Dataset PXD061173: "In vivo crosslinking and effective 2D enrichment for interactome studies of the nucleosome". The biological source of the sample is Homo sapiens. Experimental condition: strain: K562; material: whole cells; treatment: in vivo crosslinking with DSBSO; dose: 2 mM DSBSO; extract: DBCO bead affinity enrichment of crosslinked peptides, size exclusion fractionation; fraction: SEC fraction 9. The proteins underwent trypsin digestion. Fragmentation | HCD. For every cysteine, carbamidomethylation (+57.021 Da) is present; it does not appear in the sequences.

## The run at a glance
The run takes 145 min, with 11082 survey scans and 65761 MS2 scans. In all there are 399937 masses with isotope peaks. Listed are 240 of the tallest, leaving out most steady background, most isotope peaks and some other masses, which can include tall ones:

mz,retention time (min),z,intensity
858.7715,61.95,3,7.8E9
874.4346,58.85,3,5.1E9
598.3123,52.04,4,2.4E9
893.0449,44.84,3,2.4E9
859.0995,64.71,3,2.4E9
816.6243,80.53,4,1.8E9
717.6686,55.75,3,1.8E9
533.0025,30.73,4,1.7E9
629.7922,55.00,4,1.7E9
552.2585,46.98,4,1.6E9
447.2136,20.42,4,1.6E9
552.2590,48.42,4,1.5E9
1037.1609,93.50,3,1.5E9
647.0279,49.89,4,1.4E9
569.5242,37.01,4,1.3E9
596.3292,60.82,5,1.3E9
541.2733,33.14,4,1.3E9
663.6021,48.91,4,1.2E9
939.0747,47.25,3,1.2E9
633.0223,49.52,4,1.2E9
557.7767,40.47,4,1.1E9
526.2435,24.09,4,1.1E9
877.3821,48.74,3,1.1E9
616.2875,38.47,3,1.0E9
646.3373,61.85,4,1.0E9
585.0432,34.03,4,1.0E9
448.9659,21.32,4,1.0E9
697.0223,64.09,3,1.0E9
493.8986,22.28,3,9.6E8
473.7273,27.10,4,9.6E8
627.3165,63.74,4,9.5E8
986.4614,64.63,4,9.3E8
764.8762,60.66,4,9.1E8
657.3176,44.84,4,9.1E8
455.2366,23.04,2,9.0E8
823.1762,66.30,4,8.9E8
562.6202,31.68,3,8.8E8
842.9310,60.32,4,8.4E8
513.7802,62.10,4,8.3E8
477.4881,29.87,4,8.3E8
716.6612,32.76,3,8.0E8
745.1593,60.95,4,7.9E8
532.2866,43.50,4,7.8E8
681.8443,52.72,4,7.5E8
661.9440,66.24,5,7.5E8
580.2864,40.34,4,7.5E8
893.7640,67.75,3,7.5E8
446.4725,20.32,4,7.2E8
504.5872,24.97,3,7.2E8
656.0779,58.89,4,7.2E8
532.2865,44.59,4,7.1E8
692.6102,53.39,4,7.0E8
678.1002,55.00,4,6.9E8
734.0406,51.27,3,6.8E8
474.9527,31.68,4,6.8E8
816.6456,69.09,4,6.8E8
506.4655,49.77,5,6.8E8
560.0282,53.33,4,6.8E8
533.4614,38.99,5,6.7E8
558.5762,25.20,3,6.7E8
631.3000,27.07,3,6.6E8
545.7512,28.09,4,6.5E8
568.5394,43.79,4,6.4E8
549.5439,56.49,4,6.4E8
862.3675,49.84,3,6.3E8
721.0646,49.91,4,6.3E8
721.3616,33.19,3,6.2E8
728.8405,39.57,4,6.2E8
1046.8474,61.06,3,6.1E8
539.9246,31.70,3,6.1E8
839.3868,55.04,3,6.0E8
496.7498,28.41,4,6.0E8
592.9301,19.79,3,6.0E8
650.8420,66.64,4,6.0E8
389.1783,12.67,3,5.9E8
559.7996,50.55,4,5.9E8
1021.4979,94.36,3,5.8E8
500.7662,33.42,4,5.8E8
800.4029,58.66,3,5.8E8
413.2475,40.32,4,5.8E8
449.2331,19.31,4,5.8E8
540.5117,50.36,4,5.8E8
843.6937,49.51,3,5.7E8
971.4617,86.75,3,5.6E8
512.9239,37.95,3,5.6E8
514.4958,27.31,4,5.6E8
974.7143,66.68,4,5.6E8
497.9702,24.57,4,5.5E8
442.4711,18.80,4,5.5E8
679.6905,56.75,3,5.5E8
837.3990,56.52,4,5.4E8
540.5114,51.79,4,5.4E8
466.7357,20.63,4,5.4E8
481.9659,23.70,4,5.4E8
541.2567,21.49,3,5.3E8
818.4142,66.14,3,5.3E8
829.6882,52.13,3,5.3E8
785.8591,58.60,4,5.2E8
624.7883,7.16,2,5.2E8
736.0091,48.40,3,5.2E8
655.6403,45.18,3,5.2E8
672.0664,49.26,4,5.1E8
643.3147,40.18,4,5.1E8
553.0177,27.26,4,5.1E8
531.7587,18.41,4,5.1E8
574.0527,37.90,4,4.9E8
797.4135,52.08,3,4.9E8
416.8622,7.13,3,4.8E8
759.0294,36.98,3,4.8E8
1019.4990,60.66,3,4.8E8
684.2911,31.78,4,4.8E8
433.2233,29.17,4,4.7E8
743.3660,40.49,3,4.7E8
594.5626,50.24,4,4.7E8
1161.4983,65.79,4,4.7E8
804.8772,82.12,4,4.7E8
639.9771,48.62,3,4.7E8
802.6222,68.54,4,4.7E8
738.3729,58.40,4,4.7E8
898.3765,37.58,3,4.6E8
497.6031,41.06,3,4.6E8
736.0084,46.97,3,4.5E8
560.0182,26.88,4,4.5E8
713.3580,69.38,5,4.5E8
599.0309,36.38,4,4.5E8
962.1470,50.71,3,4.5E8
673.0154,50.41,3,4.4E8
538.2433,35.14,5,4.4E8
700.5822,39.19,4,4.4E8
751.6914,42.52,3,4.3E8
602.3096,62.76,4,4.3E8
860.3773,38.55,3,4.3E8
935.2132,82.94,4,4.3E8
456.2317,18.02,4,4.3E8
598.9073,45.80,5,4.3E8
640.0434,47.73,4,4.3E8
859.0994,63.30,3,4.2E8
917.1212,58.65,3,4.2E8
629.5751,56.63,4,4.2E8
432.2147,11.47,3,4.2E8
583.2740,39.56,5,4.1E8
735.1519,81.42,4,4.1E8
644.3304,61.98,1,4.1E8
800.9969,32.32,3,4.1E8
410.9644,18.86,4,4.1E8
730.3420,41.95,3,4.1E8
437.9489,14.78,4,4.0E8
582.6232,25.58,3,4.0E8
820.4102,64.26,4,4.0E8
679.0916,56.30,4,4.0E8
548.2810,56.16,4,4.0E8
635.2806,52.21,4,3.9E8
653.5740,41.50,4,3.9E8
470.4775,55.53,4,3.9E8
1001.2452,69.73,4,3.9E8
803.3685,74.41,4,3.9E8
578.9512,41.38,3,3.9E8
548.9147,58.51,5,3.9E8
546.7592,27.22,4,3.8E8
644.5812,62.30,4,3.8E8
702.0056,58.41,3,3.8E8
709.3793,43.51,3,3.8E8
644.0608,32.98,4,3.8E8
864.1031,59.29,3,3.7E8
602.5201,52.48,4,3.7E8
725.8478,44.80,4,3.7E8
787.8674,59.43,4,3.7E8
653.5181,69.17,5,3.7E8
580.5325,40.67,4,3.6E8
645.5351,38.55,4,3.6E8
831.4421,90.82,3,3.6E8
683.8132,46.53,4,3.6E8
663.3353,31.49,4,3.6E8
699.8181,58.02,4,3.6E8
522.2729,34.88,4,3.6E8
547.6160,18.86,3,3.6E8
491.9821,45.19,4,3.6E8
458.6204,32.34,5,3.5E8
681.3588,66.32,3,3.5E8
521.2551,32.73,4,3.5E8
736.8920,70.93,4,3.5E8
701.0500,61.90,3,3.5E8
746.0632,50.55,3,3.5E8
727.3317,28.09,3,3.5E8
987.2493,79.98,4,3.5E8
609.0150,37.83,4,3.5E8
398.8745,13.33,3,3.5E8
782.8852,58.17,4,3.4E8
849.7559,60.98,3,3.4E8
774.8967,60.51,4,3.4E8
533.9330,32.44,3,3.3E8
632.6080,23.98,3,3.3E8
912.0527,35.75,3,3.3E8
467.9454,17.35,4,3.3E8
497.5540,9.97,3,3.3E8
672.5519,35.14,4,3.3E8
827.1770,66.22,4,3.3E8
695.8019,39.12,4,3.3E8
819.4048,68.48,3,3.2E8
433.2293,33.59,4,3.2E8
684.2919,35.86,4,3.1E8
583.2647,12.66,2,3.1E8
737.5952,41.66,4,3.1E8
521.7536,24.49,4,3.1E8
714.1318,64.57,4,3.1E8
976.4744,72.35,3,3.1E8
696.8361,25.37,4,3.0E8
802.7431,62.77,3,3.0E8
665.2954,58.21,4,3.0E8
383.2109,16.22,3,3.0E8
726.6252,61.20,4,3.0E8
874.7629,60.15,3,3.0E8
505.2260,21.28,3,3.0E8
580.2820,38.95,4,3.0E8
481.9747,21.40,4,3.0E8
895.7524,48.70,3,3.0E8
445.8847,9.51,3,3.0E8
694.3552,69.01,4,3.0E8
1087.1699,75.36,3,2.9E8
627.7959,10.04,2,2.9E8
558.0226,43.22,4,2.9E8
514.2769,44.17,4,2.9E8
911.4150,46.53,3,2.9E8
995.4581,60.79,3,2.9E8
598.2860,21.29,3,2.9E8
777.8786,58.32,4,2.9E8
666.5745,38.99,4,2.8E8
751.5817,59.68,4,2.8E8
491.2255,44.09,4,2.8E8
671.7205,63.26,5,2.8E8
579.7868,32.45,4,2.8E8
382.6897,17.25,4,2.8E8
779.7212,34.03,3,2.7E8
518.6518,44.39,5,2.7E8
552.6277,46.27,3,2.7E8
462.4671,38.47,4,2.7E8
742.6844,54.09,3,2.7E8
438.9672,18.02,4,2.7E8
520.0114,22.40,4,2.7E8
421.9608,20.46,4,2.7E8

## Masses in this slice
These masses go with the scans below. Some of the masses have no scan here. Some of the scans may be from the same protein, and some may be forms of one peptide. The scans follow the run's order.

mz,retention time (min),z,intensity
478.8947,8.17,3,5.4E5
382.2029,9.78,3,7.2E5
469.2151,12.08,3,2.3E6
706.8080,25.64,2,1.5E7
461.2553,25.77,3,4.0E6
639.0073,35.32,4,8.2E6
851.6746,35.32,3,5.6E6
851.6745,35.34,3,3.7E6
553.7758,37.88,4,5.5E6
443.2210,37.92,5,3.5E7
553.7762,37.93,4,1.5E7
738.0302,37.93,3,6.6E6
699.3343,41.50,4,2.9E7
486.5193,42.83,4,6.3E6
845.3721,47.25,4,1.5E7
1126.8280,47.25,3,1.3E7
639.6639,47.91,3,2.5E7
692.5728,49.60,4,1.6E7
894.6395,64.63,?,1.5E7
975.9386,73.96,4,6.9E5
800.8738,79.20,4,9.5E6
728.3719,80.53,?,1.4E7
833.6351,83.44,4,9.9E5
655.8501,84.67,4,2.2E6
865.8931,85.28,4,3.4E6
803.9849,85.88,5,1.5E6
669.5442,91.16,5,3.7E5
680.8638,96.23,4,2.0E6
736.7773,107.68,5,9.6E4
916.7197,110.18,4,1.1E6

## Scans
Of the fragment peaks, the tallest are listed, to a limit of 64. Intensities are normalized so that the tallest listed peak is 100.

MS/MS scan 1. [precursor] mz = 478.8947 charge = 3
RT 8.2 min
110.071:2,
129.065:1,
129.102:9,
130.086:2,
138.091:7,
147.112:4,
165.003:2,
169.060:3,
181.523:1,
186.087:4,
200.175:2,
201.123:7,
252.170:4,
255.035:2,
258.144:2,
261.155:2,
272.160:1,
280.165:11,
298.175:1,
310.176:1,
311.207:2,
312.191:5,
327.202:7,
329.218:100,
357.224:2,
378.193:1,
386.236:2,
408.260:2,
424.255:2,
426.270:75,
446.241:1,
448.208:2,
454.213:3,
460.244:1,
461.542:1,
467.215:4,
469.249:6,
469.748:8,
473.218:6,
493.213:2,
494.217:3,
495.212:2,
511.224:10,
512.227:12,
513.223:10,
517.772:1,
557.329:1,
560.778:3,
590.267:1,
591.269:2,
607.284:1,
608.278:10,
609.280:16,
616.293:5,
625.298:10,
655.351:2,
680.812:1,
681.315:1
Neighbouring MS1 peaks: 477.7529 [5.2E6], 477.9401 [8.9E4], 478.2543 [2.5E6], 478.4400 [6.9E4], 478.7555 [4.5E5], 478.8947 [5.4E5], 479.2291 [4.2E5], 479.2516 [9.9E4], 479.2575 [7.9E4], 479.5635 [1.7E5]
Fragment annotation: 147.112 (y1+ +K), 261.155 (y2+ +N), 655.351 (y5+ +HEK), 446.241 (y7++ +HV), 560.778 (y9++ +ND), 625.298 (y10++ +E), 186.087 (b2+ +GQ), 129.102 (y1-H2O+), 130.086 (y1-NH3+), 616.293 (y10-H2O++), 680.812 (y11-NH3++), 169.060 (b2-NH3+), 473.218 (p-NH3+++), 110.071 (immonium H), 681.315 (y11-NH3++ isotope)
Peptide call: GQENDHVHEKNK 0.90
From: Peptidyl-prolyl cis-trans isomerase G (PPIG, Q13427)

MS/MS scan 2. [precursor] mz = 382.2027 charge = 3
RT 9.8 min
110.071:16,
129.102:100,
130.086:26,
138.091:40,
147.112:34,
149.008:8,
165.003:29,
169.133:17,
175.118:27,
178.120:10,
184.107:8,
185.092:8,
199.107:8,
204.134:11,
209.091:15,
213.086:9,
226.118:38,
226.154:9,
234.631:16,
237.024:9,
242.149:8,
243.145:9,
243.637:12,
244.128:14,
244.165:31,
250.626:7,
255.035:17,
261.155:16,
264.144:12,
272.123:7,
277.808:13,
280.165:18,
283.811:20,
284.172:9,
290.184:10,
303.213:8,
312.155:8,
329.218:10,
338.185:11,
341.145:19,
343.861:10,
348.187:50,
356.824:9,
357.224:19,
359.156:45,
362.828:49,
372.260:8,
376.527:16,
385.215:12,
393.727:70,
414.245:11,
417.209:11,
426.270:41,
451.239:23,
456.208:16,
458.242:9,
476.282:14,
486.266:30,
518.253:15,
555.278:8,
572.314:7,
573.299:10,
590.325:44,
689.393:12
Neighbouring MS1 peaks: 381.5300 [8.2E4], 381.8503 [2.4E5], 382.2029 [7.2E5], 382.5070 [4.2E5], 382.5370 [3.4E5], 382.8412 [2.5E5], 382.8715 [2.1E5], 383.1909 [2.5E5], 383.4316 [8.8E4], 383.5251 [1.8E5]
Fragment annotation: 147.112 (y1+ +K), 204.134 (y2+ +G), 261.155 (y3+ +G), 348.187 (y4+ +S), 476.282 (y5+ +K), 590.325 (y6+ +N), 689.393 (y7+ +V), 393.727 (y8++ +P), 451.239 (y9++ +D), 343.861 (y10+++ +K), 244.128 (b2+ +DK), 359.156 (b3+ +D), 456.208 (b4+ +P), 555.278 (b5+ +V), 129.102 (y1-H2O+), 130.086 (y1-NH3+), 243.145 (y3-H2O+), 572.314 (y6-H2O+), 573.299 (y6-NH3+), 385.215 (y8-NH3++), 226.118 (b2-H2O+), 341.145 (b3-H2O+), 376.527 (p-NH3+++), 312.155 (int(DPV))
Peptide call: DKDPVNKSGGK 0.99
From: Small ribosomal subunit protein eS25 (RPS25, P62851)

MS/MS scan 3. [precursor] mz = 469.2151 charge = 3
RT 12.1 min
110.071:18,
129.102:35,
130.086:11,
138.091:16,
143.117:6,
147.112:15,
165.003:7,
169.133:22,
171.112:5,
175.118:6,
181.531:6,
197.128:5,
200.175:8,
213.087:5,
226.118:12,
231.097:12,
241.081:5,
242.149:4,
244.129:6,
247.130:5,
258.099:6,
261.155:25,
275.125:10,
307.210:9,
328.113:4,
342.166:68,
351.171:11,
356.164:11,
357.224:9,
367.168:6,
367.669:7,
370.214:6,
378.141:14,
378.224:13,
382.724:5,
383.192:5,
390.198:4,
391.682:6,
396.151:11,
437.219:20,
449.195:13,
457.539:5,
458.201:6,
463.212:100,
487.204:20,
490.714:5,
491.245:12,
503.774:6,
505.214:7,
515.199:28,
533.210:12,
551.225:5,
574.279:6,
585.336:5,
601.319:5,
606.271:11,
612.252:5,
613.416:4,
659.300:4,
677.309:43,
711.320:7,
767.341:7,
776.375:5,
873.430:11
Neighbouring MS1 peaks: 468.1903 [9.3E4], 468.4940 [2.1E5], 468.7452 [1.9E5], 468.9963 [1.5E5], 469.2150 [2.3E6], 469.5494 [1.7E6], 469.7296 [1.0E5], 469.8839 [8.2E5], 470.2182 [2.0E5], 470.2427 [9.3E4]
Fragment annotation: 147.112 (y1+ +K), 261.155 (y2+ +N), 390.198 (y3+ +E), 491.245 (y4+ +T), 606.271 (y5+ +D), 677.309 (y6+ +A), 776.375 (y7+ +V), 873.430 (y8+ +P), 437.219 (y8++), 574.279 (y10++ +HH), 396.151 (b3+ +EEH), 533.210 (b4+ +H), 458.201 (b8++), 129.102 (y1-H2O+), 130.086 (y1-NH3+), 244.129 (y2-NH3+), 659.300 (y6-H2O+), 241.081 (b2-H2O+), 378.141 (b3-H2O+), 515.199 (b4-H2O+), 612.252 (b5-H2O+), 711.320 (b6-H2O+), 356.164 (b6-H2O++), 391.682 (b7-H2O++), 449.195 (b8-H2O++), 231.097 (a2+), 505.214 (a4+), 463.212 (p-H2O+++), 143.117 (int(VA-CO)), 169.133 (int(PV-CO)), 171.112 (int(VA)), 197.128 (int(PV)), 247.130 (int(HH-CO)), 275.125 (int(HH)), 383.192 (int(PVAD)), 110.071 (immonium H)
Peptide call: EEHHPVADTENK 0.99
From: SERPINE1 mRNA-binding protein 1 (SERBP1, Q8NC51)

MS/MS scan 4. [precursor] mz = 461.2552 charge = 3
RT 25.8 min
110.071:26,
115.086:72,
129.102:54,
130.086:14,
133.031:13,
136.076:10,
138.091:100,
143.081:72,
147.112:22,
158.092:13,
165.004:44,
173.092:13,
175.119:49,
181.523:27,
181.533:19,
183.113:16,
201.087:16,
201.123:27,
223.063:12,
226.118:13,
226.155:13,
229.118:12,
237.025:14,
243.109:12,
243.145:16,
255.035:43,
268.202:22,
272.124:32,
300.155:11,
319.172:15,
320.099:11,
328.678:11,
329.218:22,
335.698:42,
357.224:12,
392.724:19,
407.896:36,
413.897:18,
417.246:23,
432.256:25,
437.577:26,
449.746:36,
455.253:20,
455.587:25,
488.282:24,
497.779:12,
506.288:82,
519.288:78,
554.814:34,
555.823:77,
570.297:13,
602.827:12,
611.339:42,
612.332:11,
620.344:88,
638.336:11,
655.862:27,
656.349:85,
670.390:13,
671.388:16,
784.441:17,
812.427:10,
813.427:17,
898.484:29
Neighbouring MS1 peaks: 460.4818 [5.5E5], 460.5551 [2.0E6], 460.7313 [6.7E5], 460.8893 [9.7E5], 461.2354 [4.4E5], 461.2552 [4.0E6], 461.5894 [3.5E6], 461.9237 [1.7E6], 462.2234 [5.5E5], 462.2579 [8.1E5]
Fragment annotation: 175.119 (y1+ +R), 319.172 (y3+ +SG), 432.256 (y4+ +L), 519.288 (y5+ +S), 656.349 (y6+ +H), 328.678 (y6++), 784.441 (y7+ +K), 392.724 (y7++), 898.484 (y8+ +N), 449.746 (y8++), 506.288 (y9++ +L), 555.823 (y10++ +V), 620.344 (y11++ +E), 413.897 (y11+++), 655.862 (y12++ +A), 437.577 (y12+++), 143.081 (b2+ +AA), 272.124 (b3+ +E), 158.092 (y1-NH3+), 638.336 (y6-H2O+), 497.779 (y9-NH3++), 611.339 (y11-H2O++), 115.086 (a2+), 455.253 (p-H2O+++), 173.092 (int(AE-CO)), 183.113 (int(SL-H2O)), 201.087 (int(AE)), 201.123 (int(SL)), 229.118 (int(EV)), 243.145 (int(NK)), 300.155 (int(AEV)), 110.071 (immonium H), 455.587 (p-H2O+++ isotope)
Peptide call: AAEVLNKHSLSGR 0.99
From: Heterogeneous nuclear ribonucleoprotein M (HNRNPM, P52272)

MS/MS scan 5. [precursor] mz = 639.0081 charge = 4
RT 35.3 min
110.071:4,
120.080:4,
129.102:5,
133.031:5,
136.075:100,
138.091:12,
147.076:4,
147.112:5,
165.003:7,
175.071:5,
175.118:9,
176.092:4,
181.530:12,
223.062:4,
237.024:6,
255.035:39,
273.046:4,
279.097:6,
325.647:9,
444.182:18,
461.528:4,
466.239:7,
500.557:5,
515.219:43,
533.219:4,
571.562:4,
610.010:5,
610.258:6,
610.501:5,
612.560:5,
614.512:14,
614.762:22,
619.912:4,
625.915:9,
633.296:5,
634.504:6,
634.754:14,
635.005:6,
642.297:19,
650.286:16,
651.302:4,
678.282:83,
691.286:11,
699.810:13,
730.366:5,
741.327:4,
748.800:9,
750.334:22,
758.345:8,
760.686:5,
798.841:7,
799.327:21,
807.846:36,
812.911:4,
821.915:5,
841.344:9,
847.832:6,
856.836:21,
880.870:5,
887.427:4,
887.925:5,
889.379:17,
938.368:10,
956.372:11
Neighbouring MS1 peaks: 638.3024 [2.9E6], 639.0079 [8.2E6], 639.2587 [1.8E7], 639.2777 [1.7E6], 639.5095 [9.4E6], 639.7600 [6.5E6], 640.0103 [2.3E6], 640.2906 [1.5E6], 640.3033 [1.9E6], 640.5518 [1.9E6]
Fragment annotation: 175.118 (y1+ +R), 466.239 (y3+ +YQ), 758.345 (y5+ +YE), 691.286 (y9++), 748.800 (y10++ +D), 799.327 (y11++ +T), 533.219 (y11+++), 856.836 (y12++ +D), 571.562 (y12+++), 938.368 (y13++ +Y), 625.915 (y13+++), 444.182 (b4+), 515.219 (b5+ +A), 678.282 (b6+ +Y), 841.344 (b7+ +Y), 956.372 (b8+ +D), 642.297 (y9-H3PO4++), 699.810 (y10-H3PO4++), 750.334 (y11-H3PO4++), 807.846 (y12-H3PO4++), 847.832 (y12-H2O++), 889.379 (y13-H3PO4++), 650.286 (a6+), 614.512 (p-H3PO4++++), 634.504 (p-H2O++++), 634.754 (p-NH3++++), 279.097 (int(YD)), 110.071 (immonium H), 136.075 (immonium Y), 614.762 (p-H3PO4++++ isotope), 635.005 (p-NH3++++ isotope)
Peptide call: DRGDAYYDTDYRHS[+79.9663]YEYQR 0.98
From: Dual specificity protein kinase CLK2 (CLK2, P49760)

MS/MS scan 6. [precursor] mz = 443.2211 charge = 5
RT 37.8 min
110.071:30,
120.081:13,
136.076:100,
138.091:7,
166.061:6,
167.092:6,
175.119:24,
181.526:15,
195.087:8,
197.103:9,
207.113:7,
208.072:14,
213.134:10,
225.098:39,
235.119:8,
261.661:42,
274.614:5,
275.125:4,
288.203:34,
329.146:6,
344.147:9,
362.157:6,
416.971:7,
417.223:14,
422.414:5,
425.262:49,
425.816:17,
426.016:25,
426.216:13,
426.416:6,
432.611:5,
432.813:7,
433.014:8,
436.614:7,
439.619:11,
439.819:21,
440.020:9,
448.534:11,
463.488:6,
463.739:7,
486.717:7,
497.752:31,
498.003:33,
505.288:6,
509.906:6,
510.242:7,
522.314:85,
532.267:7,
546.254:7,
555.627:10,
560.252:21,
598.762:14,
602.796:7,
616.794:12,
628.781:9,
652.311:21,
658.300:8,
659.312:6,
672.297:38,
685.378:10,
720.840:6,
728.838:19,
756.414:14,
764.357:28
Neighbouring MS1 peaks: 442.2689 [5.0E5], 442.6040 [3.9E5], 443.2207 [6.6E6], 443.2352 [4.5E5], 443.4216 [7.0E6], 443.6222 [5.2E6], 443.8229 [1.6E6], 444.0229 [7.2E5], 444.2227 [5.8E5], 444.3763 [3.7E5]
Fragment annotation: 175.119 (y1+ +R), 288.203 (y2+ +L), 425.262 (y3+ +H), 213.134 (y3++), 522.314 (y4+ +P), 261.661 (y4++), 685.378 (y5+ +Y), 756.414 (y6+ +A), 555.627 (y13+++), 425.816 (y17^5), 225.098 (b2+ +SH), 362.157 (b3+ +H), 274.614 (b5++ +GE), 598.762 (b10++), 672.297 (b11++ +F), 448.534 (b11+++), 728.838 (b12++ +I), 764.357 (b13++ +A), 509.906 (b13+++), 505.288 (y4-NH3+), 344.147 (b3-H2O+), 197.103 (a2+), 439.619 (p-H2O^5), 439.819 (p-NH3^5), 167.092 (int(HG-CO)), 195.087 (int(HG)), 235.119 (int(PH)), 275.125 (int(HH)), 110.071 (immonium H), 120.081 (immonium F), 136.076 (immonium Y), 426.016 (y17^5 isotope), 426.216 (y17^5 2nd isotope), 426.416 (y17^5 3rd isotope), 440.020 (p-NH3^5 isotope), 510.242 (b13+++ isotope)
Peptide call: SHHGEHERPEFIAYPHLR 0.99
From: Cytochrome c oxidase subunit 6A1, mitochondrial (COX6A1, P12074)

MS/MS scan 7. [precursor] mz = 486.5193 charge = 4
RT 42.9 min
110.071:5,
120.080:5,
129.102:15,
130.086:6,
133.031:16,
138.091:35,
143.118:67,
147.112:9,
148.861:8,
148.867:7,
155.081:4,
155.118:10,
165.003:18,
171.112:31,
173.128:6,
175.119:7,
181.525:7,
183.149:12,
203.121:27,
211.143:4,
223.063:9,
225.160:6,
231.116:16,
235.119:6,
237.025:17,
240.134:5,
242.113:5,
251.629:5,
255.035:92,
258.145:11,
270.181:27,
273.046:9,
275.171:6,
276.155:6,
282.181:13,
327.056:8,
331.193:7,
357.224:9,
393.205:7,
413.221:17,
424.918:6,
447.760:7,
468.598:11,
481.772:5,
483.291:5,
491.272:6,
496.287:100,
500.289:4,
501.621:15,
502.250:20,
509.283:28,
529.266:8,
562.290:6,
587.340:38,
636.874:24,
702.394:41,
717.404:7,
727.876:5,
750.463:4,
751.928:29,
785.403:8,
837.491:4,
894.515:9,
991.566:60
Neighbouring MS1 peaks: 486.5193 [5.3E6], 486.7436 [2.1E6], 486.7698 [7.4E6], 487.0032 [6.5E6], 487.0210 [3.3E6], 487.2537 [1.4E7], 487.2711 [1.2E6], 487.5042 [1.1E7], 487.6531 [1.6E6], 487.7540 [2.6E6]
Fragment annotation: 147.112 (y1+ +K), 276.155 (y2+ +E), 502.250 (y4+ +PE), 251.629 (y4++), 785.403 (y7+ +PSV), 393.205 (y7++), 211.143 (b2+ +PL), 129.102 (y1-H2O+), 130.086 (y1-NH3+), 258.145 (y2-H2O+), 183.149 (a2+), 270.181 (a3+), 110.071 (immonium H)
Peptide call: PLSANHSLKPLPSVPEEK 0.80 or anything else 0.20
From: Serine/threonine-protein kinase PAK 2 (PAK2, Q13177), if the peptide is right

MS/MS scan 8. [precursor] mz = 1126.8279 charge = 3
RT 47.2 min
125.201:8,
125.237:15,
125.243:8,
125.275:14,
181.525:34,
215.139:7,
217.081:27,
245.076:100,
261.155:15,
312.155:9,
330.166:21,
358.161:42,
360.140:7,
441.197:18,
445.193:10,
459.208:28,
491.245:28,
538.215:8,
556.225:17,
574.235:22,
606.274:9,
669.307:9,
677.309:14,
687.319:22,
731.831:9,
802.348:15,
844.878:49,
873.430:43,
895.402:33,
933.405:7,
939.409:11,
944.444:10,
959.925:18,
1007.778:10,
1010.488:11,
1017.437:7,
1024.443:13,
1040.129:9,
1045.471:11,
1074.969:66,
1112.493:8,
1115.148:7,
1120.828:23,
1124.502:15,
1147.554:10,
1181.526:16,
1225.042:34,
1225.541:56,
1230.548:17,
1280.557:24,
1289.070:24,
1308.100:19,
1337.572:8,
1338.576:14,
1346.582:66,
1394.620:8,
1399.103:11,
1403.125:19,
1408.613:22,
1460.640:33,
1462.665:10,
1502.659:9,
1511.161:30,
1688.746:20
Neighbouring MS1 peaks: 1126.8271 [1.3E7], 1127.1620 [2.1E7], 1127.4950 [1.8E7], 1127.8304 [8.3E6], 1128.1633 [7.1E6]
Against scan 3, the neutral mass is about 1972.84 Da heavier. Recurring here: scan 3's y2+, y4+, y5+, y6+ and y8+.
Fragment annotation: 261.155 (y2+ +NK), 491.245 (y4+ +TE), 606.274 (y5+ +D), 677.309 (y6+ +A), 873.430 (y8+ +PV), 1010.488 (y9+ +H), 1147.554 (y10+ +H), 1462.665 (y13+ +GEE), 731.831 (y13++), 1688.746 (y15+ +PE), 844.878 (y15++), 895.402 (y16++ +T), 959.925 (y17++ +E), 1024.443 (y18++ +E), 1074.969 (y19++ +T), 1124.502 (y20++ +V), 1181.526 (y21++ +N), 1225.042 (y22++ +S), 1289.070 (y23++ +Q), 1346.582 (y24++ +D), 1403.125 (y25++ +L), 1511.161 (y27++ +TD), 1007.778 (y27+++), 1045.471 (y28+++ +L), 245.076 (b2+ +DE), 358.161 (b3+ +L), 459.208 (b4+ +T), 574.235 (b5+ +D), 687.319 (b6+ +L), 802.348 (b7+ +D), 1017.437 (b9+ +QS), 1230.548 (b11+ +NV), 1460.640 (b13+ +TE), 1280.557 (y23-NH3++), 1337.572 (y24-H2O++), 1394.620 (y25-NH3++), 1502.659 (y27-NH3++), 441.197 (b4-H2O+), 556.225 (b5-H2O+), 669.307 (b6-H2O+), 217.081 (a2+), 330.166 (a3+), 1120.828 (p-H2O+++), 215.139 (int(LT)), 360.140 (int(TEE)), 445.193 (int(TDLD)), 1225.541 (y22++ isotope)
Peptide call: DELTDLDQSNVTEETPEGEEHHPVADTENK 0.99
From: a variant or close relative of SERPINE1 mRNA-binding protein 1 (SERBP1, Q8NC51)

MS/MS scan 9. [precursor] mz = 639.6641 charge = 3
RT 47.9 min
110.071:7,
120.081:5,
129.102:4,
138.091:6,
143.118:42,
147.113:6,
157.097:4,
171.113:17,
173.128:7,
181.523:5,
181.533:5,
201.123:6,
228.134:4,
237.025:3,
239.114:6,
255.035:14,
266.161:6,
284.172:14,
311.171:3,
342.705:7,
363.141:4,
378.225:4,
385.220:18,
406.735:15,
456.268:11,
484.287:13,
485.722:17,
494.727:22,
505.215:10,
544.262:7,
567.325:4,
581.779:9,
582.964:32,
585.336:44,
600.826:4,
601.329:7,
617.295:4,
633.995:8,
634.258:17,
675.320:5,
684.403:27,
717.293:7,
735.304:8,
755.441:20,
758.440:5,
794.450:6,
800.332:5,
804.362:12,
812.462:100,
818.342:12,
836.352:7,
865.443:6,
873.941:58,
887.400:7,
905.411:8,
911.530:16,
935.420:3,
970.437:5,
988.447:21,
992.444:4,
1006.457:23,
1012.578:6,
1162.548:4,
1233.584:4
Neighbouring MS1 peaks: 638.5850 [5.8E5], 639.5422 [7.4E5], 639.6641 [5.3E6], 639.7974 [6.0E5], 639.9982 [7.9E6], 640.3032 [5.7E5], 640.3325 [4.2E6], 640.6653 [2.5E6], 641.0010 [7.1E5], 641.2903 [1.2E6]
Fragment annotation: no assignments
Peptide call: no peptide assigned

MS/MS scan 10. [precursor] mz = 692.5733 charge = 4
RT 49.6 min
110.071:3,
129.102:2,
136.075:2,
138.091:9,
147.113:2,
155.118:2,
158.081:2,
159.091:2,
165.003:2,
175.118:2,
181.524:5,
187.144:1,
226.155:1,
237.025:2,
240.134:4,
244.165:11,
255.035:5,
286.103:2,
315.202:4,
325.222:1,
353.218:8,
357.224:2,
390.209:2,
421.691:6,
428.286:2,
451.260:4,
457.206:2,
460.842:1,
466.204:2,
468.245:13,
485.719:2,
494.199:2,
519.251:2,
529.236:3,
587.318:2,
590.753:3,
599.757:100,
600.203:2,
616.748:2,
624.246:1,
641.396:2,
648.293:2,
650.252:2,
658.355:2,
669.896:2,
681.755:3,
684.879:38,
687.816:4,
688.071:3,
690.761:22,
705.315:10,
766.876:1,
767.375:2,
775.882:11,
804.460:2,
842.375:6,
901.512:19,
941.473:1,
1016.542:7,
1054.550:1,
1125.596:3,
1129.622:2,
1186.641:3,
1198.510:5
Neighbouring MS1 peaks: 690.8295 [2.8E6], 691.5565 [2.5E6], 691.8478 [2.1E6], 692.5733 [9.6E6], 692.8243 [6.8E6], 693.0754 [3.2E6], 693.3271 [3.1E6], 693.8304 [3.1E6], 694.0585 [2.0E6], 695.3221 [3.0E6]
Fragment annotation: 175.118 (y1+ +R), 390.209 (y4+ +GSA), 519.251 (y5+ +E), 648.293 (y6+ +E), 705.315 (y7+ +G), 842.375 (y8+ +H), 421.691 (y8++), 457.206 (y9++ +A), 485.719 (y10++ +G), 529.236 (y11++ +S), 687.816 (p-H2O++++), 688.071 (p-NH3++++), 110.071 (immonium H)
Peptide call: LLGRS[+79.9663]RPQLGRPMS[+79.9663]SGAHGEEGSAR as its M+1 isotope 0.70 or LLGRS[+79.9663]RPQLGRPMSS[+79.9663]GAHGEEGSAR as its M+1 isotope 0.10 or LLGRSRPQLGRPMS[+79.9663]S[+79.9663]GAHGEEGSAR as its M+1 isotope 0.05
From: Cytochrome c oxidase subunit 6A1, mitochondrial (COX6A1, P12074)

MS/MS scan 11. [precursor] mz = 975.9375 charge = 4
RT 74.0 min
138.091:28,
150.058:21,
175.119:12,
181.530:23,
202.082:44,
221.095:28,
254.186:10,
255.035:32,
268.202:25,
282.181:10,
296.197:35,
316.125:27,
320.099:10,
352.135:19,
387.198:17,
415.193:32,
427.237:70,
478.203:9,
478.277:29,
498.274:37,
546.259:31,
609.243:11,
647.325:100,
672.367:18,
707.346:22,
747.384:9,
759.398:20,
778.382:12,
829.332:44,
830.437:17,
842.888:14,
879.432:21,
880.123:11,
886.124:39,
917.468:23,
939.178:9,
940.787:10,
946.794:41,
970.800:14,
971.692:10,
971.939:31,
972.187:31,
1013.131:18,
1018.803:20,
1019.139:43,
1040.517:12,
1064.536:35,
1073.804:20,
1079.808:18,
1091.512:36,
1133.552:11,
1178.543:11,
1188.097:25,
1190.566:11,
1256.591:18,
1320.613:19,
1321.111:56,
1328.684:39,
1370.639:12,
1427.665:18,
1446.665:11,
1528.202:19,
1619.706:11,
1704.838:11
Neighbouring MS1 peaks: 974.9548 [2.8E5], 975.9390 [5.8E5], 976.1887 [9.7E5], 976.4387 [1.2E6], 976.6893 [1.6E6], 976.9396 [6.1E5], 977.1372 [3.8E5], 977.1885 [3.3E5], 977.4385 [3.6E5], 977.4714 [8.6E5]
Fragment annotation: 175.119 (y1+ +R), 478.277 (y4+ +GFV), 707.346 (y6+ +ND), 778.382 (y7+ +A), 879.432 (y8+ +T), 1091.512 (y10+ +PD), 546.259 (y10++), 1178.543 (y11+ +S), 1446.665 (y14+ +GPN), 842.888 (y16++ +HT)
Peptide call: YVEVFKS[+79.9663]NS[+79.9663]VEMDWVLKHTGPNSPDTANDGFVR as its M+2 isotope 0.80 or anything else 0.20
From: Heterogeneous nuclear ribonucleoprotein H2 (HNRNPH2, P55795), if the peptide is right

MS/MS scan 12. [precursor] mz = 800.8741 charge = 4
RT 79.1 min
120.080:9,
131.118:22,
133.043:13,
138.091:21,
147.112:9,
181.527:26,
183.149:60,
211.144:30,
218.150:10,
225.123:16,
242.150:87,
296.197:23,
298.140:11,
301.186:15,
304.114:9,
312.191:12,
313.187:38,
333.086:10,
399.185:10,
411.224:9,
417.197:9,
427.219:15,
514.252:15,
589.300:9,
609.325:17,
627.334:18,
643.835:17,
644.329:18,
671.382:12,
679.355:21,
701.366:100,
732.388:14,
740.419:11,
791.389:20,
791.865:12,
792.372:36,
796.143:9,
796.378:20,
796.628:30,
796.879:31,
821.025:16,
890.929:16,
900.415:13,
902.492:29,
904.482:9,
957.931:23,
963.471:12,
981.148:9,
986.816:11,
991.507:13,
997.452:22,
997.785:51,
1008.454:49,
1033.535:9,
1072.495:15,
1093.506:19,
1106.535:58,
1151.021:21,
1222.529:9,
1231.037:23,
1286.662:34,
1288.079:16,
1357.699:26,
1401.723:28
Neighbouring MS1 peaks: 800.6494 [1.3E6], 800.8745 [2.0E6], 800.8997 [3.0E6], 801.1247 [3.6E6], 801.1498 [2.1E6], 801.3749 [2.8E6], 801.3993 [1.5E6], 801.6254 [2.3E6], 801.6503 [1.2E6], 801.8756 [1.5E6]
Fragment annotation: 147.112 (y1+ +K), 218.150 (y2+ +A), 732.388 (y7+), 902.492 (y9+ +GI), 1033.535 (y10+ +M), 900.415 (y16++), 957.931 (y17++ +D), 1008.454 (y18++ +T), 1093.506 (y20++ +GL), 1151.021 (y21++ +D), 1231.037 (y22++ +C), 821.025 (y22+++), 997.452 (y27+++), 211.144 (b2+ +PL), 312.191 (b3+ +T), 427.219 (b4+ +D), 514.252 (b5+ +S), 627.334 (b6+ +I), 740.419 (b7+ +L), 1072.495 (b10+ +CDG), 1222.529 (y22-NH3++), 609.325 (b6-H2O+), 183.149 (a2+), 796.378 (p-H2O++++), 304.114 (int(TDS)), 333.086 (int(CDG)), 417.197 (int(LTDS)), 120.080 (immonium F), 133.043 (immonium C(cam)), 796.628 (p-H2O++++ isotope), 796.879 (p-H2O++++ 2nd isotope), 997.785 (y27+++ isotope)
Peptide call: PLTDSILCDGLTDAFHNCHMGITAENVAK 0.99
From: Acetyl-CoA acetyltransferase, cytosolic (ACAT2, Q9BWD1)

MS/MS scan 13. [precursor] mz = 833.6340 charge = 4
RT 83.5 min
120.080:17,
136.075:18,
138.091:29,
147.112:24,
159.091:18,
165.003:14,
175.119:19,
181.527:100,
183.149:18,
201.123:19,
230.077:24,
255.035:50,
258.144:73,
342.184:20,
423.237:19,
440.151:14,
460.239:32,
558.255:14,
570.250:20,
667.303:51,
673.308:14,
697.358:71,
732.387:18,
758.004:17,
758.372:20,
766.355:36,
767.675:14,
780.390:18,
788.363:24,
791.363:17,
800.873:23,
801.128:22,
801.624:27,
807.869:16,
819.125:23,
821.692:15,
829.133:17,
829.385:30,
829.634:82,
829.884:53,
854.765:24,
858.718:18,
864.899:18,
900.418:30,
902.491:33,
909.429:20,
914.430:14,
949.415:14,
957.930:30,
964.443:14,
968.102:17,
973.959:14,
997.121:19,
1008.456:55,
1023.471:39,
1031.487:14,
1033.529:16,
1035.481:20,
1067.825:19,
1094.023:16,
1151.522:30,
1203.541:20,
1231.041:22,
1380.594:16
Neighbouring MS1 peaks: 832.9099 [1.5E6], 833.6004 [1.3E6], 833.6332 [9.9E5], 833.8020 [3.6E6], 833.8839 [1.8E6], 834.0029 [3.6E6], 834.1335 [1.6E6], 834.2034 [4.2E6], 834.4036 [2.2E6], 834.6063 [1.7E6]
Relative to scan 12, the neutral mass is about 131.04 Da heavier. The peaks in common include that scan's y1+, y7+, y9+, y10+, y16++, y17++, y18++ and y22++. Shifted by that mass: scan 12's b2+ to 342.184 (b3+ here), b4+ to 558.255 (b5+ here), b6+ to 758.372 (b7+ here), b10+ to 1203.541 (b11+ here).
Fragment annotation: 147.112 (y1+ +K), 732.387 (y7+), 423.237 (y8++ +I), 902.491 (y9+ +G), 1033.529 (y10+ +M), 791.363 (y14++), 864.899 (y15++ +F), 900.418 (y16++ +A), 957.930 (y17++ +D), 1008.456 (y18++ +T), 767.675 (y21+++ +DGL), 1231.041 (y22++ +C), 858.718 (y23+++ +L), 800.873 (y29++++), 342.184 (b3+ +MPL), 558.255 (b5+ +TD), 758.372 (b7+ +SI), 1031.487 (b9+ +LC), 1203.541 (b11+ +DG), 201.123 (y2-NH3+), 949.415 (y17-NH3++), 829.133 (p-H2O++++), 829.385 (p-NH3++++), 120.080 (immonium F), 801.128 (y29++++ isotope), 829.634 (p-NH3++++ isotope), 829.884 (p-NH3++++ 2nd isotope)
Peptide call: MPLTDSILCDGLTDAFHNCHMGITAENVAK 0.99
From: Acetyl-CoA acetyltransferase, cytosolic (ACAT2, Q9BWD1)

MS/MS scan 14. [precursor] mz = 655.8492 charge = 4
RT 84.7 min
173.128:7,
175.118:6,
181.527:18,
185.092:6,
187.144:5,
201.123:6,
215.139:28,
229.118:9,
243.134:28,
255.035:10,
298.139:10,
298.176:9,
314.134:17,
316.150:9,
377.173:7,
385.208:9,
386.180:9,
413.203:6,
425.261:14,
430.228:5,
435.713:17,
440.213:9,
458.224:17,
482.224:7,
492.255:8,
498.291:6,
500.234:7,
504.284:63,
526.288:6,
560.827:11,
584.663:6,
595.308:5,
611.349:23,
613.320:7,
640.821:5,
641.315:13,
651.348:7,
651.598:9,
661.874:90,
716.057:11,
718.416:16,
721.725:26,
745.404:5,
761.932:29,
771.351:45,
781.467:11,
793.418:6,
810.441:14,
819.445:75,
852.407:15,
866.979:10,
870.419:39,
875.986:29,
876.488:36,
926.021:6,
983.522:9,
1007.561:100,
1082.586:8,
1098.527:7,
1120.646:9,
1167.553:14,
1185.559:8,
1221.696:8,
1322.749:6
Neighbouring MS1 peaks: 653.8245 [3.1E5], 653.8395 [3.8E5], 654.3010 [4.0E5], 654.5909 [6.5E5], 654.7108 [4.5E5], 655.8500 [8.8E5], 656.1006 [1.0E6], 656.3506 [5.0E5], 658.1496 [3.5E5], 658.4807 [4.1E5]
Fragment annotation: 175.118 (y1+ +R), 425.261 (y3+ +HL), 781.467 (y6+ +LKD), 1007.561 (y8+ +PE), 504.284 (y8++), 1120.646 (y9+ +I), 560.827 (y9++), 1221.696 (y10+ +T), 611.349 (y10++), 1322.749 (y11+ +T), 661.874 (y11++), 718.416 (y12++ +L), 761.932 (y13++ +S), 819.445 (y14++ +D), 875.986 (y15++ +L), 721.725 (y19+++), 745.404 (y20+++ +A), 793.418 (y22+++ +GS), 243.134 (b2+ +LE), 458.224 (b5+ +GSA), 771.351 (b8+ +PTD), 870.419 (b9+ +V), 1098.527 (b11+ +LD), 1185.559 (b12+ +S), 810.441 (y14-H2O++), 866.979 (y15-H2O++), 440.213 (b5-H2O+), 852.407 (b9-H2O+), 1167.553 (b12-H2O+), 215.139 (a2+), 430.228 (a5+), 651.348 (p-H2O++++), 651.598 (p-NH3++++), 173.128 (int(SL-CO)), 201.123 (int(SL)), 229.118 (int(LD)), 298.139 (int(TDV-H2O)), 314.134 (int(PTD)), 316.150 (int(TDV)), 413.203 (int(PTDV)), 526.288 (int(PTDVL)), 641.315 (int(PTDVLD)), 876.488 (y15++ isotope)
Peptide call: LEGSAPTDVLDSLTTIPELKDHLR 0.99
From: Fermitin family homolog 3 (FERMT3, Q86UX7)

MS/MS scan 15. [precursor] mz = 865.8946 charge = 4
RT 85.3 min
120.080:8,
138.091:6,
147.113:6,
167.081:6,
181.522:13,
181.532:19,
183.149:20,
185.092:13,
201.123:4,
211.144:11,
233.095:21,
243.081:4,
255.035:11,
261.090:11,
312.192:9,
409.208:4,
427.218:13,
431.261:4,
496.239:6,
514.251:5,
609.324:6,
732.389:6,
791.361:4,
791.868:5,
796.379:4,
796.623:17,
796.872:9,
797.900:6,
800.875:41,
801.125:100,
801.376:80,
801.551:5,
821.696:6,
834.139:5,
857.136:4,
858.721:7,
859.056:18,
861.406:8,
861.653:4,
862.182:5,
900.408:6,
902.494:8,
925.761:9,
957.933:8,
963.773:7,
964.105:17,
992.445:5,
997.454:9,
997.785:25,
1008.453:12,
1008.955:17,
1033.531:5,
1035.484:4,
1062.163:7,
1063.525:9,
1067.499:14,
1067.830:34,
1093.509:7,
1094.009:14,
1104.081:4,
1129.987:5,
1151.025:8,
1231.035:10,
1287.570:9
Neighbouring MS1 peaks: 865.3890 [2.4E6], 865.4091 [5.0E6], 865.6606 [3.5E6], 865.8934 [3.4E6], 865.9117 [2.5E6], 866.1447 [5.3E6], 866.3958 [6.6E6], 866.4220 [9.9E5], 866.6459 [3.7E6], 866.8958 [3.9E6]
Against scan 13, this peptide measures about 129.04 Da heavier. The peaks in common include that scan's y10+, y14++, y16++, y17++, y18++, y22++, y23+++ and y29++++.
Fragment annotation: 147.113 (y1+ +K), 431.261 (y4+ +NVA), 732.389 (y7+ +TAE), 902.494 (y9+ +GI), 1033.531 (y10+ +M), 791.361 (y14++), 900.408 (y16++ +AF), 957.933 (y17++ +D), 1008.453 (y18++ +T), 1093.509 (y20++ +GL), 1151.025 (y21++ +D), 1231.035 (y22++ +C), 1287.570 (y23++ +L), 858.721 (y23+++), 963.773 (y26+++ +DSI), 997.454 (y27+++ +T), 1067.499 (y29+++ +PL), 800.875 (y29++++), 261.090 (b2+ +EM), 1008.955 (b18++), 201.123 (y2-NH3+), 243.081 (b2-H2O+), 233.095 (a2+), 312.192 (int(PLT)), 427.218 (int(PLTD)), 514.251 (int(PLTDS)), 120.080 (immonium F), 791.868 (y14++ isotope), 801.125 (y29++++ isotope), 801.376 (y29++++ 2nd isotope), 859.056 (y23+++ isotope), 964.105 (y26+++ isotope), 997.785 (y27+++ isotope), 1067.830 (y29+++ isotope), 1094.009 (y20++ isotope)
Peptide call: EMPLTDSILCDGLTDAFHNCHMGITAENVAK 0.99
From: Acetyl-CoA acetyltransferase, cytosolic (ACAT2, Q9BWD1)

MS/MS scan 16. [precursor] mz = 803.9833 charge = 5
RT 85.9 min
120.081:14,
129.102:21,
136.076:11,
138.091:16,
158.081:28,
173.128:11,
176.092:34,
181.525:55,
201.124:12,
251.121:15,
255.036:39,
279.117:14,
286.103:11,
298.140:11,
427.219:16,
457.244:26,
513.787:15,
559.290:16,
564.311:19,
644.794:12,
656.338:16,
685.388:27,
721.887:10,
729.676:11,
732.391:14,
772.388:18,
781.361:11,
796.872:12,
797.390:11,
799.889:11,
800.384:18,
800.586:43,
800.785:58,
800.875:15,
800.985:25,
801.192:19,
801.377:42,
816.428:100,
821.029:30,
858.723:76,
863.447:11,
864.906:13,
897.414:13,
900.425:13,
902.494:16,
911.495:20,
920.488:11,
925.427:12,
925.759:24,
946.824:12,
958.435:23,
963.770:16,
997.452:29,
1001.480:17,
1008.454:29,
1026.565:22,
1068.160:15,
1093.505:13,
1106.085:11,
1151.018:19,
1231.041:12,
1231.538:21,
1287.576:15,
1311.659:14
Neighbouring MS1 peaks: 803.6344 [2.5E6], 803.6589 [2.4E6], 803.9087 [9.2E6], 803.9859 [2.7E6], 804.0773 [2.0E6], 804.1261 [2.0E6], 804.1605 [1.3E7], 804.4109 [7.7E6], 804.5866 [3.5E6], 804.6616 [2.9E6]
Compared with scan 15, the neutral mass is about 555.33 Da heavier. The peaks in common include scan 15's y18++, y20++, y21++, y22++, y23++, y23+++, y26+++ and y27+++. Shifted by that mass: scan 15's b2+ to 816.428 (b8+ here).
Fragment annotation: 732.391 (y7+), 902.494 (y9+ +GI), 864.906 (y15++), 900.425 (y16++ +A), 1008.454 (y18++ +TD), 1093.505 (y20++ +GL), 1151.018 (y21++ +D), 1231.041 (y22++ +C), 821.029 (y22+++), 1287.576 (y23++ +L), 858.723 (y23+++), 925.427 (y25+++ +SI), 963.770 (y26+++ +D), 997.452 (y27+++ +T), 685.388 (b7+), 816.428 (b8+ +M), 457.244 (b9++ +P), 1026.565 (b10+ +L), 513.787 (b10++), 564.311 (b11++ +T), 721.887 (b14++ +DSI), 129.102 (y1-H2O+), 201.124 (y2-NH3+), 1311.659 (b13-H2O+), 656.338 (b13-H2O++), 800.384 (p-H2O^5), 800.586 (p-NH3^5), 427.219 (int(PLTD)), 120.081 (immonium F), 800.785 (p-NH3^5 isotope), 800.985 (p-NH3^5 2nd isotope), 801.192 (p-NH3^5 3rd isotope), 925.759 (y25+++ isotope), 1231.538 (y22++ isotope)
Peptide call: TGVKIGEMPLTDSILCDGLTDAFHNCHMGITAENVAK 0.90
From: Acetyl-CoA acetyltransferase, cytosolic (ACAT2, Q9BWD1)

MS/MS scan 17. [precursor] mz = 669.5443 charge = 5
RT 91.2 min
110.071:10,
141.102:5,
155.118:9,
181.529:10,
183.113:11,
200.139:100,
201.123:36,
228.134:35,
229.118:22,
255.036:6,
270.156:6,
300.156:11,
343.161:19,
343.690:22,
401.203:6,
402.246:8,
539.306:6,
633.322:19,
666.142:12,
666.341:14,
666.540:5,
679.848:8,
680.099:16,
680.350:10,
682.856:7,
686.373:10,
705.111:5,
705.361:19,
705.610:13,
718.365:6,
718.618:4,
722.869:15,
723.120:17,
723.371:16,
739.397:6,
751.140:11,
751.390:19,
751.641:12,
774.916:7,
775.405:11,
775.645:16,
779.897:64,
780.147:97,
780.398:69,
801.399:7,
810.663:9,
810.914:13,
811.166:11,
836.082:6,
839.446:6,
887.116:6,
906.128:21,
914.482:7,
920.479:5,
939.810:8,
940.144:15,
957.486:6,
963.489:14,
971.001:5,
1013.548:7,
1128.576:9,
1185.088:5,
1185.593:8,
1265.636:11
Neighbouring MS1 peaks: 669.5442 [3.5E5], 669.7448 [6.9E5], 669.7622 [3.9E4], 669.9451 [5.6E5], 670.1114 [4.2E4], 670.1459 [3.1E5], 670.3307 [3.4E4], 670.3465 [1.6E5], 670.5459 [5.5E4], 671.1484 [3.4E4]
Fragment annotation: 402.246 (y3+ +LNR), 539.306 (y4+ +H), 270.156 (y4++), 686.373 (y5+ +F), 343.690 (y5++), 801.399 (y6+ +D), 401.203 (y6++), 914.482 (y7+ +L), 1013.548 (y8+ +V), 1128.576 (y9+ +D), 1265.636 (y10+ +H), 633.322 (y10++), 682.856 (y11++ +V), 739.397 (y12++ +L), 774.916 (y13++ +A), 920.479 (y15++ +YQ), 971.001 (y16++ +T), 1185.088 (y19++ +HTW[+3.9949]), 836.082 (y20+++ +H), 906.128 (y22+++ +PL), 939.810 (y23+++ +T), 963.489 (y24+++ +A), 228.134 (b2+ +NI), 343.161 (b3+ +D), 200.139 (a2+), 666.142 (p-NH3^5), 300.156 (int(DLA)), 110.071 (immonium H), 666.341 (p-NH3^5 isotope), 666.540 (p-NH3^5 2nd isotope), 940.144 (y23+++ isotope), 1185.593 (y19++ isotope)
Peptide call: NIDLATPLHHTW[+3.9949]TYQALVHDVLDFHLNR 0.85 or anything else 0.15
From: Sec1 family domain-containing protein 1 (SCFD1, Q8WVM8)

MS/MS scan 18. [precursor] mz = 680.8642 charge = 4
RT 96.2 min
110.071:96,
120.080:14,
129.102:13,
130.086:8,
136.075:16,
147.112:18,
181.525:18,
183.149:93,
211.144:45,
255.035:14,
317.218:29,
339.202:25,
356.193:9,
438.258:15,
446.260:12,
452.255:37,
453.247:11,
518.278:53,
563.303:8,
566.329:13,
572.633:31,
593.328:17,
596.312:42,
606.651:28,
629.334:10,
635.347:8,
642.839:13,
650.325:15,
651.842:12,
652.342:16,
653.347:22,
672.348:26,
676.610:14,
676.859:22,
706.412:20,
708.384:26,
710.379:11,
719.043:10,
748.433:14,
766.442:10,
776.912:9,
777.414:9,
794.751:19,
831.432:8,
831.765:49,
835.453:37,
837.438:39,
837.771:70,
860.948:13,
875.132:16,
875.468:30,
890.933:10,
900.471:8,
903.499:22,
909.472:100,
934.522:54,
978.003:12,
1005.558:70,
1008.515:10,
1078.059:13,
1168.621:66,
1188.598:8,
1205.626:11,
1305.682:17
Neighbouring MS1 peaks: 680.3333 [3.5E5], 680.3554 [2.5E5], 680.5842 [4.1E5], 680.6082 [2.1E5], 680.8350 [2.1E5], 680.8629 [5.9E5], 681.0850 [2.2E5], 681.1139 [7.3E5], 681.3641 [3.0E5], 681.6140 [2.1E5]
Fragment annotation: 147.112 (y1+ +K), 317.218 (y3+ +GL), 446.260 (y4+ +E), 593.328 (y5+ +F), 706.412 (y6+ +L), 835.453 (y7+ +E), 934.522 (y8+ +V), 1005.558 (y9+ +A), 1168.621 (y10+ +Y), 1305.682 (y11+ +H), 653.347 (y11++), 860.948 (y16++), 909.472 (y17++ +P), 606.651 (y17+++), 978.003 (y18++ +H), 652.342 (y18+++), 1078.059 (y20++ +SL), 719.043 (y20+++), 794.751 (y22+++ +NL), 837.438 (y23+++ +Q), 875.132 (y24+++ +L), 211.144 (b2+ +PL), 339.202 (b3+ +Q), 453.247 (b4+ +N), 566.329 (b5+ +L), 766.442 (b7+ +SL), 903.499 (b8+ +H), 452.255 (b8++), 651.842 (b13++), 708.384 (b14++ +L), 776.912 (b15++ +H), 518.278 (b15+++), 572.633 (b16+++ +Y), 596.312 (b17+++ +A), 629.334 (b18+++ +V), 672.348 (b19+++ +E), 129.102 (y1-H2O+), 130.086 (y1-NH3+), 900.471 (y17-H2O++), 635.347 (b6-H2O+), 748.433 (b7-H2O+), 642.839 (b13-H2O++), 183.149 (a2+), 676.610 (p-NH3++++), 356.193 (int(LQN)), 110.071 (immonium H), 120.080 (immonium F), 136.075 (immonium Y), 676.859 (p-NH3++++ isotope), 777.414 (b15++ isotope), 837.771 (y23+++ isotope), 875.468 (y24+++ isotope)
Peptide call: PLQNLSLHPGSSALHYAVELFEGLK 0.90

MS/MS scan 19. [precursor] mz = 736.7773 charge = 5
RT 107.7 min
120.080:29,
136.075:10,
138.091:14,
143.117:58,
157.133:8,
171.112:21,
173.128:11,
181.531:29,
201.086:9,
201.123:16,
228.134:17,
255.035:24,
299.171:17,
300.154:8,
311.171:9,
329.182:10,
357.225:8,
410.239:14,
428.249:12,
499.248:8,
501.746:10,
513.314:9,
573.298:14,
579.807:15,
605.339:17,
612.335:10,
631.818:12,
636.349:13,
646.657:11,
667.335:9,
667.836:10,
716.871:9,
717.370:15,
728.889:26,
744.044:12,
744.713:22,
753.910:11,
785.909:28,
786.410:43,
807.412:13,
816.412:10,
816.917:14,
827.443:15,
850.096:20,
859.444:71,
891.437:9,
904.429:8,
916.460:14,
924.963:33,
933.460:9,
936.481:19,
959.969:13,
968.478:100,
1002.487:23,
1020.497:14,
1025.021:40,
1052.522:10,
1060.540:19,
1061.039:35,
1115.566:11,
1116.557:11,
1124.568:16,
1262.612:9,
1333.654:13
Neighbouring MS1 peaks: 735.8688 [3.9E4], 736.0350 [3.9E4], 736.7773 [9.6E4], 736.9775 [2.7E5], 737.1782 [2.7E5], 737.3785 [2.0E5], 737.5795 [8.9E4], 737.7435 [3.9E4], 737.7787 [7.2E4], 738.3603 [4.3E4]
Fragment annotation: 300.154 (y7+++), 579.807 (y9++ +LF), 636.349 (y10++ +L), 728.889 (y12++ +GQ), 785.909 (y13++ +N), 859.444 (y14++ +F), 573.298 (y14+++), 924.963 (y15++ +M), 968.478 (y16++ +S), 1025.021 (y17++ +I), 1060.540 (y18++ +A), 1124.568 (y19++ +Q), 171.112 (b2+ +GI), 228.134 (b3+ +G), 329.182 (b4+ +T), 428.249 (b5+ +V), 933.460 (b9+), 1020.497 (b10+ +S), 1262.612 (b12+ +IE), 1333.654 (b13+ +A), 753.910 (y13-CH4SO++), 827.443 (y14-CH4SO++), 936.481 (y16-CH4SO++), 959.969 (y16-NH3++), 311.171 (b4-H2O+), 410.239 (b5-H2O+), 1002.487 (b10-H2O+), 1115.566 (b11-H2O+), 1116.557 (b11-NH3+), 143.117 (a2+), 173.128 (int(TV-CO)), 201.086 (int(EA)), 201.123 (int(TV)), 299.171 (int(AVQ)), 120.080 (immonium F), 786.410 (y13++ isotope), 1061.039 (y18++ isotope)
Peptide call: GIGTVTFEQSIEAVQAISMFNGQLLFDRPM[+15.9949]HVK 0.98
From: Heterogeneous nuclear ribonucleoprotein M (HNRNPM, P52272)

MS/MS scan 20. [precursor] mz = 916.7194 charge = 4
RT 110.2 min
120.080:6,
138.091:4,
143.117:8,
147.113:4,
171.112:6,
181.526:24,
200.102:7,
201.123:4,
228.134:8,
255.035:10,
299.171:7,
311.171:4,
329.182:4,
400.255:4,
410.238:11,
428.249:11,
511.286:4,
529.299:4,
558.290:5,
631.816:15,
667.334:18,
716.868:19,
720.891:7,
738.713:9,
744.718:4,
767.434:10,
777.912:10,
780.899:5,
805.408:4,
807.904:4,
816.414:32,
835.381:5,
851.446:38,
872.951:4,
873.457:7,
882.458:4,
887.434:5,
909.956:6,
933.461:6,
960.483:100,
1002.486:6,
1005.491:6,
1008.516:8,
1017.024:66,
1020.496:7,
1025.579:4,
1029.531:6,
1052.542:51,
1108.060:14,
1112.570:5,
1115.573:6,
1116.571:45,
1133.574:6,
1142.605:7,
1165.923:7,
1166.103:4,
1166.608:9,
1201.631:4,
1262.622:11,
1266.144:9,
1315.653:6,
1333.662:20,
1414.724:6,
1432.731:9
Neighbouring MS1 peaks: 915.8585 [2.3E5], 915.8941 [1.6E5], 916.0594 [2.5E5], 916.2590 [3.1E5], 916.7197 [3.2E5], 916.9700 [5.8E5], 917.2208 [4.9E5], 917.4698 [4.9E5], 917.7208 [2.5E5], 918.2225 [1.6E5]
Compared with scan 19, the neutral mass is about 16.00 Da lighter. Recurring here: that scan's b2+, b3+, b4+, b5+, b9+, b10+, b12+ and b13+. Moved by the same mass, divided by the ion's charge: that scan's y12++ to 720.891, y13++ to 777.912, y14++ to 851.446, y16++ to 960.483, y17++ to 1017.024.
Fragment annotation: 147.113 (y1+ +K), 767.434 (y6+), 882.458 (y7+ +D), 1029.531 (y8+ +F), 1142.605 (y9+ +L), 720.891 (y12++ +GQL), 777.912 (y13++ +N), 851.446 (y14++ +F), 960.483 (y16++ +SM), 1017.024 (y17++ +I), 1052.542 (y18++ +A), 1116.571 (y19++ +Q), 744.718 (y19+++), 1166.103 (y20++ +V), 1201.631 (y21++ +A), 1266.144 (y22++ +E), 1112.570 (y29+++), 171.112 (b2+ +GI), 228.134 (b3+ +G), 329.182 (b4+ +T), 428.249 (b5+ +V), 529.299 (b6+ +T), 805.408 (b8+ +FE), 933.461 (b9+ +Q), 1020.496 (b10+ +S), 1133.574 (b11+ +I), 1262.622 (b12+ +E), 1333.662 (b13+ +A), 1432.731 (b14+ +V), 1008.516 (y17-NH3++), 1108.060 (y19-NH3++), 311.171 (b4-H2O+), 410.238 (b5-H2O+), 511.286 (b6-H2O+), 1002.486 (b10-H2O+), 1115.573 (b11-H2O+), 1315.653 (b13-H2O+), 1414.724 (b14-H2O+), 143.117 (a2+), 400.255 (a5+), 200.102 (int(QA)), 201.123 (int(TV)), 299.171 (int(AVQ)), 120.080 (immonium F), 1166.608 (y20++ isotope)
Peptide call: GIGTVTFEQSIEAVQAISMFNGQLLFDRPMHVK 0.99
From: Heterogeneous nuclear ribonucleoprotein M (HNRNPM, P52272)

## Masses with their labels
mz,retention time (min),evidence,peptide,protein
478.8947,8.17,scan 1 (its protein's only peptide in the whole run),GQENDHVHEKNK,PPIG (rests on one peptide)
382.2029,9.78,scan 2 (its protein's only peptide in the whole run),DKDPVNKSGGK,RPS25 (rests on one peptide)
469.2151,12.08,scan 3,EEHHPVADTENK,SERBP1
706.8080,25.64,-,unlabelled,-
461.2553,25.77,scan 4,AAEVLNKHSLSGR,HNRNPM
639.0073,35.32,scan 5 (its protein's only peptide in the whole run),DRGDAYYDTDYRHS[+79.9663]YEYQR,CLK2 (rests on one peptide)
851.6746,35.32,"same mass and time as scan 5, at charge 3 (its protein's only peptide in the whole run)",DRGDAYYDTDYRHS[+79.9663]YEYQR,CLK2 (rests on one peptide)
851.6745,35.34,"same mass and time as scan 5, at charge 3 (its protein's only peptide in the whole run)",DRGDAYYDTDYRHS[+79.9663]YEYQR,CLK2 (rests on one peptide)
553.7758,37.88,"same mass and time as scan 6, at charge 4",SHHGEHERPEFIAYPHLR,COX6A1
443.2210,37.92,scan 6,SHHGEHERPEFIAYPHLR,COX6A1
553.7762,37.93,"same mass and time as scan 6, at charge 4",SHHGEHERPEFIAYPHLR,COX6A1
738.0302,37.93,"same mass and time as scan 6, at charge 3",SHHGEHERPEFIAYPHLR,COX6A1
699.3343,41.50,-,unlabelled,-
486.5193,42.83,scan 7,PLSANHSLKPLPSVPEEK (uncertain),"PAK2, if the peptide is right"
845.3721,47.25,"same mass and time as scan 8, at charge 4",DELTDLDQSNVTEETPEGEEHHPVADTENK,a variant or close relative of SERBP1
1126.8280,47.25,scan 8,DELTDLDQSNVTEETPEGEEHHPVADTENK,a variant or close relative of SERBP1
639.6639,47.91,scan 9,unlabelled,-
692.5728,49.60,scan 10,LLGRS[+79.9663]RPQLGRPMS[+79.9663]SGAHGEEGSAR as its M+1 isotope (site uncertain),COX6A1
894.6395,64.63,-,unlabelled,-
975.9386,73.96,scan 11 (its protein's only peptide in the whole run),YVEVFKS[+79.9663]NS[+79.9663]VEMDWVLKHTGPNSPDTANDGFVR as its M+2 isotope (uncertain),"HNRNPH2, if the peptide is right (rests on one peptide)"
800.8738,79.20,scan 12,PLTDSILCDGLTDAFHNCHMGITAENVAK,ACAT2
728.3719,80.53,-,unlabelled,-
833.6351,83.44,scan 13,MPLTDSILCDGLTDAFHNCHMGITAENVAK,ACAT2
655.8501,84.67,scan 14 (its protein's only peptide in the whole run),LEGSAPTDVLDSLTTIPELKDHLR,FERMT3 (rests on one peptide)
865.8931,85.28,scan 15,EMPLTDSILCDGLTDAFHNCHMGITAENVAK,ACAT2
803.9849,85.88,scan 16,TGVKIGEMPLTDSILCDGLTDAFHNCHMGITAENVAK,ACAT2
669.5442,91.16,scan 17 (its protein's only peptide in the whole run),NIDLATPLHHTW[+3.9949]TYQALVHDVLDFHLNR,SCFD1 (rests on one peptide)
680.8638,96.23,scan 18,PLQNLSLHPGSSALHYAVELFEGLK,-
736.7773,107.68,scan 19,GIGTVTFEQSIEAVQAISMFNGQLLFDRPM[+15.9949]HVK,HNRNPM
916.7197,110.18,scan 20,GIGTVTFEQSIEAVQAISMFNGQLLFDRPMHVK,HNRNPM

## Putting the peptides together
- Scans 3 and 8: 2 peptides of SERPINE1 mRNA-binding protein 1 (SERBP1, Q8NC51) or of its close relatives.
- Scans 4, 19 and 20: 2 peptides of Heterogeneous nuclear ribonucleoprotein M (HNRNPM, P52272). These scans cover residues 128-140 and 245-277 of its 730 residues.
- Scans 6 and 10: 2 peptides of Cytochrome c oxidase subunit 6A1, mitochondrial (COX6A1, P12074). These scans cover residues 12-36 and 61-78 of its 109 residues.
- Scans 12, 13, 15 and 16: 4 peptides of Acetyl-CoA acetyltransferase, cytosolic (ACAT2, Q9BWD1). These scans cover residues 133-169 of its 397 residues.